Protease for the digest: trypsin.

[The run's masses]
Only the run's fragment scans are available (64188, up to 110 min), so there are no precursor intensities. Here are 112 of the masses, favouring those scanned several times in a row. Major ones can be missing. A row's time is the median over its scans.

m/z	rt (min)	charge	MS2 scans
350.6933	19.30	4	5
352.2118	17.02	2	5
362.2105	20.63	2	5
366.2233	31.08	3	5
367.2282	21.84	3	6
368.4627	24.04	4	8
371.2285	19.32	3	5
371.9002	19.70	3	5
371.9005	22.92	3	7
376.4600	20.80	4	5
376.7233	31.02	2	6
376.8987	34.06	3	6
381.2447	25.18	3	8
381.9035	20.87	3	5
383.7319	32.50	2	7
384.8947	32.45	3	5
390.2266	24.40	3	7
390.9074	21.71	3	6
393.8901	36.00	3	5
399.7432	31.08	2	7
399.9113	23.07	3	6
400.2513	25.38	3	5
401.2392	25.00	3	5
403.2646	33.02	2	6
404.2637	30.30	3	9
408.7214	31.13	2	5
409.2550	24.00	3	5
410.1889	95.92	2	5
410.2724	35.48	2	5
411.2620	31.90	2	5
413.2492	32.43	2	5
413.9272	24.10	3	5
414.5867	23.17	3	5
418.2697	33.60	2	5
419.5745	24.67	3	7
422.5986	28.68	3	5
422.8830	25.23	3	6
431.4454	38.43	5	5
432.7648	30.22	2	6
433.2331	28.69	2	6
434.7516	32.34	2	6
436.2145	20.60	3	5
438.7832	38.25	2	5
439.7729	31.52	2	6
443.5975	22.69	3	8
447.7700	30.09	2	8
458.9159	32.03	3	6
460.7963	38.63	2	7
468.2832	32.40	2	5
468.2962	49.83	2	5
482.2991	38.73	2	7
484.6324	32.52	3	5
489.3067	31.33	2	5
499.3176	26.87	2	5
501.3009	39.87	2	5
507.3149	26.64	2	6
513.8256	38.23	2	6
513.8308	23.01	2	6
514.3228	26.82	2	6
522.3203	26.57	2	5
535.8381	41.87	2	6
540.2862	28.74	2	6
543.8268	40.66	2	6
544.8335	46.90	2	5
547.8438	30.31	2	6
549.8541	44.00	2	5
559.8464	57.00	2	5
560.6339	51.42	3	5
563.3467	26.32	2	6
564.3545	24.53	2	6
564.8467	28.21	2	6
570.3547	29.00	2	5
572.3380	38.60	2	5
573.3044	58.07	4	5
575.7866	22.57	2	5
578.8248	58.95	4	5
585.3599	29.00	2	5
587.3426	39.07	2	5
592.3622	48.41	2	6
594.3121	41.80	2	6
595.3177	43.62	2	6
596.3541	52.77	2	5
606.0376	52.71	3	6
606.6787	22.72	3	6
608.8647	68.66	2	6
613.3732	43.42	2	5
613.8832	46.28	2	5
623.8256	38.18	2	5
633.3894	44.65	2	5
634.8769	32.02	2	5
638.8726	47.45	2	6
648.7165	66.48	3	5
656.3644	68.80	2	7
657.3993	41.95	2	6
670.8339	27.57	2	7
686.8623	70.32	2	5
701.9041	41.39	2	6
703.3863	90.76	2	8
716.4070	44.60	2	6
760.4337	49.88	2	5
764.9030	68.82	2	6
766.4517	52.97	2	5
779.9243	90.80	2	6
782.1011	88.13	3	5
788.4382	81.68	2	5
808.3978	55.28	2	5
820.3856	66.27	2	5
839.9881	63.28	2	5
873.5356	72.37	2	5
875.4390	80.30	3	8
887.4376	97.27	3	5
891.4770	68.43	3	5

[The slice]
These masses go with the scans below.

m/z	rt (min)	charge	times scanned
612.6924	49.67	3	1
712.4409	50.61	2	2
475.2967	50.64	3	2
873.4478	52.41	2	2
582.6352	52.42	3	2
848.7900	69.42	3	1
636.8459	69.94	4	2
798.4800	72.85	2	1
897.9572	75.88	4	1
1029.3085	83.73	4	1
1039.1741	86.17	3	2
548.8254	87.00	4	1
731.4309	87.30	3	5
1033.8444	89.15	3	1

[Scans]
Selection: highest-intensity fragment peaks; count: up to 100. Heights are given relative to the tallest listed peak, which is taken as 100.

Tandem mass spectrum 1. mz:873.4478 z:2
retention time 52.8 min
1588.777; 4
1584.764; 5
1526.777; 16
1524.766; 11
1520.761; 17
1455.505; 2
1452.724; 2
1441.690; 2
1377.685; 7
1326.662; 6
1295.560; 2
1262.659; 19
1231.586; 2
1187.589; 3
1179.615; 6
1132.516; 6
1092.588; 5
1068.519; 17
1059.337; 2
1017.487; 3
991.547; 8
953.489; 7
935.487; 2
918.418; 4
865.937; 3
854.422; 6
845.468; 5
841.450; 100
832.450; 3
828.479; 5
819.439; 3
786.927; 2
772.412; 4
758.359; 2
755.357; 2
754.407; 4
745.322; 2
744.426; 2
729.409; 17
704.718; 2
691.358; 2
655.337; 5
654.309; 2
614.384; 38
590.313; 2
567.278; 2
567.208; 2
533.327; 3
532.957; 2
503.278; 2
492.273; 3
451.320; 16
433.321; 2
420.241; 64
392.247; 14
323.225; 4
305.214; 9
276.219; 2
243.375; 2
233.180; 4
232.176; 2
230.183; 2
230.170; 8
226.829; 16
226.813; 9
Assignment: (tmtpro)-N(deam)M(ox)STYVDYK(tmtpro)
Certainty: 0.99
Close rivals: none found
Annotated peaks: y1 +K(tmtpro) = 451.320, y2 +Y = 614.384, y3 +D = 729.409, y4 +V = 828.479, y5 +Y = 991.547, y6 +T = 1092.588, y7 +S = 1179.615, y7++ = 590.313, y8 +M(ox) = 1326.662, b1 +(tmtpro)-N(deam) = 420.241, b2 +M(ox) = 567.278, b3 +S = 654.309, b4 +T = 755.357, b5 +Y = 918.418, b6 +V = 1017.487, b7 +D = 1132.516, y8-CH4SO = 1262.659, b2-CH4SO = 503.278, b4-CH4SO = 691.358, b5-CH4SO = 854.422, b6-CH4SO = 953.489, b7-CH4SO = 1068.519, b8-CH4SO = 1231.586, a1 = 392.247, precursor-CH4SO++ = 841.450, whole tag = 305.214

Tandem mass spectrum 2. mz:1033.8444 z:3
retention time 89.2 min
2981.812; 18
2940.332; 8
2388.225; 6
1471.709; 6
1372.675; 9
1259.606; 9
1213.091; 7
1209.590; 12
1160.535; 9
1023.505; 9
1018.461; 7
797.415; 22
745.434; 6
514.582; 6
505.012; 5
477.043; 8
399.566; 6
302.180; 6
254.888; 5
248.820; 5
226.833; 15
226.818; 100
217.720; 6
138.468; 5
Assignment: (tmtpro)-SQNYPEWYQQVIVAADMAENSPVR
Certainty: 0.90
Close rivals: none found
Annotated peaks: y9 = 1018.461, y11 +AA = 1160.535, y12 +V = 1259.606, b4 = 797.415, b6 +PE = 1023.505, b7 +W = 1209.590

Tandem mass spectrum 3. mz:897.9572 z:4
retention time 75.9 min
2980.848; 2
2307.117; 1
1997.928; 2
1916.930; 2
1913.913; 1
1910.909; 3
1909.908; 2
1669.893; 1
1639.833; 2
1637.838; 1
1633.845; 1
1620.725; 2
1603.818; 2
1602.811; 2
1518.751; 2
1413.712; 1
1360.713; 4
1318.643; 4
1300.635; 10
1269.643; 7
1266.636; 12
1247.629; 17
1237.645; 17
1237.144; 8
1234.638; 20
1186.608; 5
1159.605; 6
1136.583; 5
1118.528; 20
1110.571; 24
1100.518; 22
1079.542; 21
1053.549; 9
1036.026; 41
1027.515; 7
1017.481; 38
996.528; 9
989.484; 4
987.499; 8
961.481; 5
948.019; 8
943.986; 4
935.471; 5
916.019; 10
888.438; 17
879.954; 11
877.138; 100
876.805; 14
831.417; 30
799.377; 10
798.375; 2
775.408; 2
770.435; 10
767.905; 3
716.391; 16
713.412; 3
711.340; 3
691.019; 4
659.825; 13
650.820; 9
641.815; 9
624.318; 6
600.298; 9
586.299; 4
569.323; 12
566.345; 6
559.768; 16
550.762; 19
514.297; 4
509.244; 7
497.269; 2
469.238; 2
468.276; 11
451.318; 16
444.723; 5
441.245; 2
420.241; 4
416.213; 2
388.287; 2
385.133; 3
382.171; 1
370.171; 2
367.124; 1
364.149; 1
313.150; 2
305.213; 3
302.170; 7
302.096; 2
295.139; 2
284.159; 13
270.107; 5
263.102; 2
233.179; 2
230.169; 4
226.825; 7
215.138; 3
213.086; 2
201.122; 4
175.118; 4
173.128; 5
Assignment: (tmtpro)-YTFDGETVTLSPSQGVNQLHGGPEGFDK(tmtpro)
Certainty: 0.99
Close rivals: none found
Annotated peaks: y1 +K(tmtpro) = 451.318, y2 +D = 566.345, y3 +F = 713.412, y4 +G = 770.435, y6 +PE = 996.528, y7 +G = 1053.549, y8 +G = 1110.571, y9 +H = 1247.629, y9++ = 624.318, y10 +L = 1360.713, y12 +NQ = 1602.811, y14++ +GV = 879.954, y15++ +Q = 943.986, y16++ +S = 987.499, y17++ +P = 1036.026, y17+++ = 691.019, y18++ +S = 1079.542, y20++ +TL = 1186.608, b1 +(tmtpro)-Y = 468.276, b2 +T = 569.323, b3 +F = 716.391, b4 +D = 831.417, b5 +G = 888.438, b6 +E = 1017.481, b7 +T = 1118.528, b9 +VT = 1318.643, b11 +LS = 1518.751, y15-NH3++ = 935.471, y17-NH3++ = 1027.515, b7-H2O = 1100.518, b9-H2O = 1300.635, b10-H2O = 1413.712, a6 = 989.484, int(TV-CO) = 173.128, int(TV) = 201.122, int(TL) = 215.138, int(FD) = 263.102, int(TVT-H2O) = 284.159, int(PSQ-H2O) = 295.139, int(DGE) = 302.096, int(TVT) = 302.170, int(PSQ) = 313.150, int(TFD) = 364.149, int(PSQG) = 370.171, int(PSQGV) = 469.238, whole tag = 305.213, y12 13C = 1603.818
Likely interfering peptide: (tmtpro)-DYTDGM(ox)K(tmtpro)VEALANFPIER [z=3] - y1 = 175.118, y4 = 514.297, y6 = 775.408, b4 = 799.377, y10 = 1159.605

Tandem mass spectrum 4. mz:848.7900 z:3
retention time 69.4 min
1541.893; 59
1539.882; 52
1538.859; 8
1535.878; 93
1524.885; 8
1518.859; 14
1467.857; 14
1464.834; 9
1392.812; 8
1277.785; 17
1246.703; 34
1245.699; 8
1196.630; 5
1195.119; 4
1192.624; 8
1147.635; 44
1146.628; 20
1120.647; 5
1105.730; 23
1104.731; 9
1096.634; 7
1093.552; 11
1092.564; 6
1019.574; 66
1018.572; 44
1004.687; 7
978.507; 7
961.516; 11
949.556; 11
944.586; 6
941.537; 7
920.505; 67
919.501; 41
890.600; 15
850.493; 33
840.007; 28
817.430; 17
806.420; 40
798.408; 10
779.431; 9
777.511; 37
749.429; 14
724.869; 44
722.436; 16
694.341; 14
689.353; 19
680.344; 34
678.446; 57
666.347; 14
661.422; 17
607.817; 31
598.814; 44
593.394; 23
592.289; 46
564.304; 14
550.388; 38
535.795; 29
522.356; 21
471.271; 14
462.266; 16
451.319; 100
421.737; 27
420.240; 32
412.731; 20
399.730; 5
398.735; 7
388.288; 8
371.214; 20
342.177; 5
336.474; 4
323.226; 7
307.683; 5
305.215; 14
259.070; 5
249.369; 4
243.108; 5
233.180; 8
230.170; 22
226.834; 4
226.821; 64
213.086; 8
Assignment: (tmtpro)-AIDHTVEGSYAFVGAEAAK(tmtpro)
Certainty: 0.99
Close rivals: none found
Annotated peaks: y1 +K(tmtpro) = 451.319, y2 +A = 522.356, y3 +A = 593.394, y4 +E = 722.436, y6 +GA = 850.493, y7 +V = 949.556, y8 +F = 1096.634, b4++ = 371.214, b5++ +T = 421.737, b6 +V = 941.537, b6++ = 471.271, b7++ +E = 535.795, b8++ +G = 564.304, b9++ +S = 607.817, b10++ +Y = 689.353, b11++ +A = 724.869, b12++ +F = 798.408, b5-H2O++ = 412.731, b6-H2O++ = 462.266, b9-H2O = 1196.630, b9-H2O++ = 598.814, b10-H2O++ = 680.344, whole tag = 305.215
Likely interfering peptide: (tmtpro)-DGDTLLVQVK(tmtpro) [z=2] - y2 = 550.388, b3 = 592.289, y3 = 678.446, y4 = 777.511, b5 = 806.420, y5 = 890.600, b6 = 919.501, b7 = 1018.572, y7 = 1104.731, b8 = 1146.628, b9 = 1245.699

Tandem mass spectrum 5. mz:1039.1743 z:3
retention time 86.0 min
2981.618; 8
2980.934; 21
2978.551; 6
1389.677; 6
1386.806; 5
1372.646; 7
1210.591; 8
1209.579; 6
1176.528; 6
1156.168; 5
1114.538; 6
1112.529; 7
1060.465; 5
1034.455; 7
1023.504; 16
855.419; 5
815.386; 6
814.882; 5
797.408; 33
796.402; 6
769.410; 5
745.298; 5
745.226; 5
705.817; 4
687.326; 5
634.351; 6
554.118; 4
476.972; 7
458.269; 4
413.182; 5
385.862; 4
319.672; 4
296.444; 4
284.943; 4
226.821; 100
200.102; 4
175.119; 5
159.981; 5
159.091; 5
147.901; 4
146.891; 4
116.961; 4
Compared with scan 2, the neutral mass is about 15.99 Da heavier. The peaks in common include scan 2's b4, b6 and b7. Moved by the same mass: scan 2's y9 to 1034.455, y11 to 1176.528.
Assignment: (tmtpro)-SQNYPEWYQQVIVAADM(ox)AENSPVR
Certainty: 0.90
Close rivals: none found
Annotated peaks: y1 +R = 175.119, y4 +SPV = 458.269, y9 = 1034.455, y11 +AA = 1176.528, b3 +(tmtpro)-SQN = 634.351, b4 +Y = 797.408, b6 +PE = 1023.504, b7 +W = 1209.579, b8 +Y = 1372.646, y11-CH4SO = 1112.529, a4 = 769.410, int(PEW) = 413.182, immonium W = 159.091, b7 13C = 1210.591

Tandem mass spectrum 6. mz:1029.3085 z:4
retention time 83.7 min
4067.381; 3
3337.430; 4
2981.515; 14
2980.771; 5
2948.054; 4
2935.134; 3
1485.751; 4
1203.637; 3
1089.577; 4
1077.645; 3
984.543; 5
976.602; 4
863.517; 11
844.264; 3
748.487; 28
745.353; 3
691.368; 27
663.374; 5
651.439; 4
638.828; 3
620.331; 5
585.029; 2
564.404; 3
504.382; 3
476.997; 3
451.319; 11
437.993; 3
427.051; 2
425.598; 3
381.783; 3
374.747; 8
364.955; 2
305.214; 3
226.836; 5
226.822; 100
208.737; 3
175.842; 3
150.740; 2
Assignment: (tmtpro)-GSGNAPPVSGNQGETSK(tmtpro)VELYIDQTIDPSIK(tmtpro)
Certainty: 0.90
Close rivals: none found
Annotated peaks: y1 +K(tmtpro) = 451.319, y2 +I = 564.404, y3 +S = 651.439, y4 +P = 748.487, y4++ = 374.747, y5 +D = 863.517, y6 +I = 976.602, y7 +T = 1077.645, y28+++ = 1203.637, b4 = 620.331, b5 +A = 691.368, b8 +PPV = 984.543, a5 = 663.374, whole tag = 305.214

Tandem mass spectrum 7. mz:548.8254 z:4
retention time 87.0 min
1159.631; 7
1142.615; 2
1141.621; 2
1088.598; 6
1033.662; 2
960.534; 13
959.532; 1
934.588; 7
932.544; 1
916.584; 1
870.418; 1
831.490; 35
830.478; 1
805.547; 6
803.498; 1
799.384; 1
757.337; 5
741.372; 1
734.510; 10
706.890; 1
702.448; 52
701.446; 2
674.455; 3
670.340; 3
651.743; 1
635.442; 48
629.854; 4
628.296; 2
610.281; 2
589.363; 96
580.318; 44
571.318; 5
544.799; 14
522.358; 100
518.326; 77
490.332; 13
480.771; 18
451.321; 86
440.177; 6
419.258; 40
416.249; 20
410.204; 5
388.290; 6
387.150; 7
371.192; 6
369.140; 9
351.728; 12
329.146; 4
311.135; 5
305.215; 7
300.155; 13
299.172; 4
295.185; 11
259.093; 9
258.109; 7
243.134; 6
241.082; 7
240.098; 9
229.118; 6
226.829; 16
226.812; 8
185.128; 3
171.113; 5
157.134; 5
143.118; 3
Assignment: (tmtpro)-NVALEEQAVEAVLAK(tmtpro)
Certainty: 0.99
Close rivals: none found
Annotated peaks: y1 +K(tmtpro) = 451.321, y2 +A = 522.358, y3 +L = 635.442, y4 +V = 734.510, y5 +A = 805.547, y6 +E = 934.588, y7 +V = 1033.662, b1 +(tmtpro)-N = 419.258, b2 +V = 518.326, b3 +A = 589.363, b4 +L = 702.448, b5 +E = 831.490, b6 +E = 960.534, b7 +Q = 1088.598, b8 +A = 1159.631, y6-H2O = 916.584, b8-H2O = 1141.621, a2 = 490.332, a4 = 674.455, a5 = 803.498, a6 = 932.544, int(VA-CO) = 143.118, int(AL-CO) = 157.134, int(VA) = 171.113, int(AL) = 185.128, int(VE) = 229.118, int(EQ-H2O) = 240.098, int(EE-H2O) = 241.082, int(LE) = 243.134, int(EQ) = 258.109, int(EE) = 259.093, int(QAV) = 299.172, int(AVE) = 300.155, int(EQA-H2O) = 311.135, int(EQA) = 329.146, int(EEQ-H2O) = 369.140, int(AVEA) = 371.192, int(EEQ) = 387.150, whole tag = 305.215, b8-H2O 13C = 1142.615

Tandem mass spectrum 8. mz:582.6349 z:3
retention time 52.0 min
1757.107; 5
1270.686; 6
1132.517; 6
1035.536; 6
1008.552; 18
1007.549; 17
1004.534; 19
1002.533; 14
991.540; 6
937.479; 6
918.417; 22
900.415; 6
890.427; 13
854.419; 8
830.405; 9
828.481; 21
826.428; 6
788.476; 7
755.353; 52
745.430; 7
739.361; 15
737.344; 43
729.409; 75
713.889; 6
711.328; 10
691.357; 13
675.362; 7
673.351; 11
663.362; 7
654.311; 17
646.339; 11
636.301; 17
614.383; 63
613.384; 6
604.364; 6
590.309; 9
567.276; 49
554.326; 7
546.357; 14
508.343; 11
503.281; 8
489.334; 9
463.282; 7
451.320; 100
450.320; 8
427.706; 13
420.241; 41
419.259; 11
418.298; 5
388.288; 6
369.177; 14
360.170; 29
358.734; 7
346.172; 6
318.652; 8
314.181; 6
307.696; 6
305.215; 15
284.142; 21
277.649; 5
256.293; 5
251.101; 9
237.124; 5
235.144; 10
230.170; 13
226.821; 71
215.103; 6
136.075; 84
The same neutral mass as scan 1, at another charge. Recurring here: scan 1's b5, b7, y1, y2, y3, y4, y5 and y7++.
Assignment: (tmtpro)-N(deam)M(ox)STYVDYK(tmtpro)
Certainty: 0.99
Close rivals: none found
Annotated peaks: y1 +K(tmtpro) = 451.320, y2 +Y = 614.383, y2++ = 307.696, y3 +D = 729.409, y4 +V = 828.481, y5 +Y = 991.540, y7++ +ST = 590.309, b1 +(tmtpro)-N(deam) = 420.241, b2 +M(ox) = 567.276, b3 +S = 654.311, b4 +T = 755.353, b5 +Y = 918.417, b7 +VD = 1132.517, b2-CH4SO = 503.281, b3-H2O = 636.301, b4-CH4SO = 691.357, b4-H2O = 737.344, b5-CH4SO = 854.419, b5-H2O = 900.415, a5 = 890.427, int(VD) = 215.103, immonium Y = 136.075, whole tag = 305.215

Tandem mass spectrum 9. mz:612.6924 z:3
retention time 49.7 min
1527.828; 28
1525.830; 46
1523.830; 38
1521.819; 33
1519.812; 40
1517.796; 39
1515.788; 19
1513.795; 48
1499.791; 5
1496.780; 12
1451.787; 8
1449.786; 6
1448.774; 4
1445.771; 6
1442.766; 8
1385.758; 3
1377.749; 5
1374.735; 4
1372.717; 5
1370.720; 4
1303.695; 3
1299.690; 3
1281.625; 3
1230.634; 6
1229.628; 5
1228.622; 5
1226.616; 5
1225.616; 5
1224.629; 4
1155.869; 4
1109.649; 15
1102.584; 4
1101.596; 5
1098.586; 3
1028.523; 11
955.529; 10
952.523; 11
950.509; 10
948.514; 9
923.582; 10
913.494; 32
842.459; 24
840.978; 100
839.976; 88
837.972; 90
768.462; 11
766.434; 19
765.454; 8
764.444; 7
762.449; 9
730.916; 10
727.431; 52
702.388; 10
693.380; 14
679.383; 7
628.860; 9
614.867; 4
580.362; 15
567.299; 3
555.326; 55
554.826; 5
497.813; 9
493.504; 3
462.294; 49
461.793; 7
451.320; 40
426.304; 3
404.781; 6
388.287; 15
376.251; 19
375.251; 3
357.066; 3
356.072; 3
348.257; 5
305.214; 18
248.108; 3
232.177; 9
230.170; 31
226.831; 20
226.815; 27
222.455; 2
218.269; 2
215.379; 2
Assignment: (tmtpro)-AK(tmtpro)DADFEK(tmtpro)
Certainty: 0.99
Close rivals: none found
Annotated peaks: y1 +K(tmtpro) = 451.320, y2 +E = 580.362, y3 +F = 727.431, y4 +D = 842.459, y5 +A = 913.494, y6 +D = 1028.523, y7++ +K(tmtpro) = 730.916, b1 +(tmtpro)-A = 376.251, b2++ +K(tmtpro) = 404.781, b3 +D = 923.582, b3++ = 462.294, b4++ +A = 497.813, b5 +D = 1109.649, b5++ = 555.326, b6++ +F = 628.860, b7 +E = 1385.758, b7++ = 693.380, a1 = 348.257, whole tag = 305.214

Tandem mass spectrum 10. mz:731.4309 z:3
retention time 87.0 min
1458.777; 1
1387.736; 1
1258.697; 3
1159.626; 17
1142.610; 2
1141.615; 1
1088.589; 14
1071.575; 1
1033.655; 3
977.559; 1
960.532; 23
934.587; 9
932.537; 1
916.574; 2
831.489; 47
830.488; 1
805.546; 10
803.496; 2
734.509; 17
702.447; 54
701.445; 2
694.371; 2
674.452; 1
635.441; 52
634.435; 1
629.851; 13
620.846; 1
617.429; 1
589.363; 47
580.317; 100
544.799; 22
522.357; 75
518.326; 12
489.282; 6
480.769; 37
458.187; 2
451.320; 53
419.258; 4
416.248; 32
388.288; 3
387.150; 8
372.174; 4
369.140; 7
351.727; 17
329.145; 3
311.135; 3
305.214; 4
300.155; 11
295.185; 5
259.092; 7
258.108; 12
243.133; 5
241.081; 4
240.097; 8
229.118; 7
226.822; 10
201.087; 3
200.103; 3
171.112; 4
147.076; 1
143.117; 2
The same neutral mass as scan 7, in a different charge state and at about the same time. Recurring here: that scan's b8, y1, y2, y3, y4, y5, y6 and y7.
Assignment: (tmtpro)-NVALEEQAVEAVLAK(tmtpro)
Certainty: 0.99
Close rivals: none found
Annotated peaks: y1 +K(tmtpro) = 451.320, y2 +A = 522.357, y3 +L = 635.441, y4 +V = 734.509, y5 +A = 805.546, y6 +E = 934.587, y7 +V = 1033.655, b1 +(tmtpro)-N = 419.258, b2 +V = 518.326, b3 +A = 589.363, b4 +L = 702.447, b5 +E = 831.489, b6 +E = 960.532, b7 +Q = 1088.589, b8 +A = 1159.626, b9 +V = 1258.697, b10 +E = 1387.736, b11 +A = 1458.777, y3-H2O = 617.429, y6-H2O = 916.574, b8-H2O = 1141.615, b8-NH3 = 1142.610, a4 = 674.452, a5 = 803.496, a6 = 932.537, int(VA-CO) = 143.117, int(VA) = 171.112, int(QA) = 200.103, int(EA) = 201.087, int(VE) = 229.118, int(EQ-H2O) = 240.097, int(EE-H2O) = 241.081, int(LE) = 243.133, int(EQ) = 258.108, int(EE) = 259.092, int(AVE) = 300.155, int(EQA-H2O) = 311.135, int(EQA) = 329.145, int(EEQ-H2O) = 369.140, int(LEE) = 372.174, int(EEQ) = 387.150, int(EEQA) = 458.187, whole tag = 305.214

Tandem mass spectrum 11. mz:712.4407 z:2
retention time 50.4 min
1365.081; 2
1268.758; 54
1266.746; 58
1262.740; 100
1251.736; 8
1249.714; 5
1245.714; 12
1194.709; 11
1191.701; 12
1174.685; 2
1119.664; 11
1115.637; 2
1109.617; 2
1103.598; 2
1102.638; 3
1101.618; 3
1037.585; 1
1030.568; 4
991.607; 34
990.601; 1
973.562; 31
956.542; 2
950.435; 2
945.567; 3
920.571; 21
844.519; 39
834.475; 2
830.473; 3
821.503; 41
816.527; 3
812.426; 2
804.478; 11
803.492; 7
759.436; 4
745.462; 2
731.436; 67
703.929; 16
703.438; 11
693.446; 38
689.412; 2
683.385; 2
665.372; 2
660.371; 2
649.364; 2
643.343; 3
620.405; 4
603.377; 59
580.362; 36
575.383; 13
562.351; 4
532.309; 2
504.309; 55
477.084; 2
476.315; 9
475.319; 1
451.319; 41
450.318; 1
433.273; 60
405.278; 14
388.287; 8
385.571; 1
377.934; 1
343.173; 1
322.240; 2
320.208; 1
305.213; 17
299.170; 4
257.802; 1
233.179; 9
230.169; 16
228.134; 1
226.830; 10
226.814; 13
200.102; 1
Assignment: (tmtpro)-QAVQIEK(tmtpro)
Certainty: 0.99
Close rivals: none found
Annotated peaks: y1 +K(tmtpro) = 451.319, y2 +E = 580.362, y3 +I = 693.446, y4 +Q = 821.503, y5 +V = 920.571, y6 +A = 991.607, b1 +(tmtpro)-Q = 433.273, b2 +A = 504.309, b3 +V = 603.377, b4 +Q = 731.436, b5 +I = 844.519, b6 +E = 973.562, y2-H2O = 562.351, y4-H2O = 803.492, y4-NH3 = 804.478, b6-NH3 = 956.542, a1 = 405.278, a2 = 476.315, a3 = 575.383, a5 = 816.527, a6 = 945.567, precursor-H2O++ = 703.438, precursor-NH3++ = 703.929, int(VQ) = 228.134, int(AVQ) = 299.170, whole tag = 305.213

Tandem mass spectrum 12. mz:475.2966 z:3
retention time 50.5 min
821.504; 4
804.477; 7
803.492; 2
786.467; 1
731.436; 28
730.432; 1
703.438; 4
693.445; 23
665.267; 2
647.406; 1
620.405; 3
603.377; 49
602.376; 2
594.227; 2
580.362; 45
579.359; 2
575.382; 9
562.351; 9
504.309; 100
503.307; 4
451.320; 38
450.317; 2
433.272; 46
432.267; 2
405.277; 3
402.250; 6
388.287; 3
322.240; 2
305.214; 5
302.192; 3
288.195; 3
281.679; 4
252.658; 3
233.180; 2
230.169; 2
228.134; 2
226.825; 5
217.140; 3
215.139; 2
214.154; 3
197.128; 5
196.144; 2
Same neutral mass as scan 11, in a different charge state and at about the same time. Recurring here: that scan's b1, b2, b3, b4, y1, y2, y3 and y4.
Assignment: (tmtpro)-QAVQIEK(tmtpro)
Certainty: 0.99
Close rivals: none found
Annotated peaks: y1 +K(tmtpro) = 451.320, y2 +E = 580.362, y3 +I = 693.445, y4 +Q = 821.504, b1 +(tmtpro)-Q = 433.272, b2 +A = 504.309, b3 +V = 603.377, b4 +Q = 731.436, y2-H2O = 562.351, y2-H2O++ = 281.679, y4-H2O = 803.492, y4-NH3 = 804.477, y4-H2O++ = 402.250, a1 = 405.277, a3 = 575.382, a4 = 703.438, int(VQ) = 228.134, whole tag = 305.214

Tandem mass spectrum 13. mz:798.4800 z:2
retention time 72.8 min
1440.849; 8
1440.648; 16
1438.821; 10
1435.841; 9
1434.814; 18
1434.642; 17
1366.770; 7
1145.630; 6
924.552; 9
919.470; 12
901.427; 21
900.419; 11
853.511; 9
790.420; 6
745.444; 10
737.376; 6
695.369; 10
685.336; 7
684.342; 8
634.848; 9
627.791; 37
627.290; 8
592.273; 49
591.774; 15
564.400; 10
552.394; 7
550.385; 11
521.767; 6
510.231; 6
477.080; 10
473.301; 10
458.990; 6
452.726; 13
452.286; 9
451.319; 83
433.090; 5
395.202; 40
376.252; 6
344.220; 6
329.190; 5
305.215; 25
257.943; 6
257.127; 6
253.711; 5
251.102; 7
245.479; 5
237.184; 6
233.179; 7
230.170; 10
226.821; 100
Assignment: none found

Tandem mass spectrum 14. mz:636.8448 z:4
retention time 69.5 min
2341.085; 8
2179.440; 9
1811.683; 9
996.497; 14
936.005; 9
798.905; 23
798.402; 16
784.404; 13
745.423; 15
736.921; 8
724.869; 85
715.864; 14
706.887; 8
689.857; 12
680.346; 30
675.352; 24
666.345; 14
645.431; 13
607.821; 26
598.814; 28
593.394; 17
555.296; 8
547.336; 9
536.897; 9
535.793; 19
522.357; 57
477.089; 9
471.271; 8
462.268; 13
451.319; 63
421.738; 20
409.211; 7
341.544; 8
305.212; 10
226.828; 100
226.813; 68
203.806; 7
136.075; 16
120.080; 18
The same neutral mass as scan 4, at another charge and at about the same time. Recurring here: that scan's b6++, b7++, b9++, b11++, b12++, y1, y2 and y3.
Assignment: (tmtpro)-AIDHTVEGSYAFVGAEAAK(tmtpro)
Certainty: 0.99
Close rivals: none found
Annotated peaks: y1 +K(tmtpro) = 451.319, y2 +A = 522.357, y3 +A = 593.394, b5++ = 421.738, b6++ +V = 471.271, b7++ +E = 535.793, b9++ +GS = 607.821, b11++ +YA = 724.869, b12++ +F = 798.402, b6-H2O++ = 462.268, b8-H2O++ = 555.296, b9-H2O++ = 598.814, b10-H2O++ = 680.346, b11-H2O++ = 715.864, immonium F = 120.080, immonium Y = 136.075, whole tag = 305.212, b12++ 13C = 798.905

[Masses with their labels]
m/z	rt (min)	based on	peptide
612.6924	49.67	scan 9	(tmtpro)-AK(tmtpro)DADFEK(tmtpro)
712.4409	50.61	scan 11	(tmtpro)-QAVQIEK(tmtpro)
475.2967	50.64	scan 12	(tmtpro)-QAVQIEK(tmtpro)
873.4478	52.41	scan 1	(tmtpro)-N(deam)M(ox)STYVDYK(tmtpro)
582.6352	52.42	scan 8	(tmtpro)-N(deam)M(ox)STYVDYK(tmtpro)
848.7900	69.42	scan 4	(tmtpro)-AIDHTVEGSYAFVGAEAAK(tmtpro)
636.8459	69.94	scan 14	(tmtpro)-AIDHTVEGSYAFVGAEAAK(tmtpro)
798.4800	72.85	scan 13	no label
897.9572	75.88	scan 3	(tmtpro)-YTFDGETVTLSPSQGVNQLHGGPEGFDK(tmtpro)
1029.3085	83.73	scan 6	(tmtpro)-GSGNAPPVSGNQGETSK(tmtpro)VELYIDQTIDPSIK(tmtpro)
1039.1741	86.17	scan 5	(tmtpro)-SQNYPEWYQQVIVAADM(ox)AENSPVR
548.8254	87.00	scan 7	(tmtpro)-NVALEEQAVEAVLAK(tmtpro)
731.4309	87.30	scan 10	(tmtpro)-NVALEEQAVEAVLAK(tmtpro)
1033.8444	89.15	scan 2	(tmtpro)-SQNYPEWYQQVIVAADMAENSPVR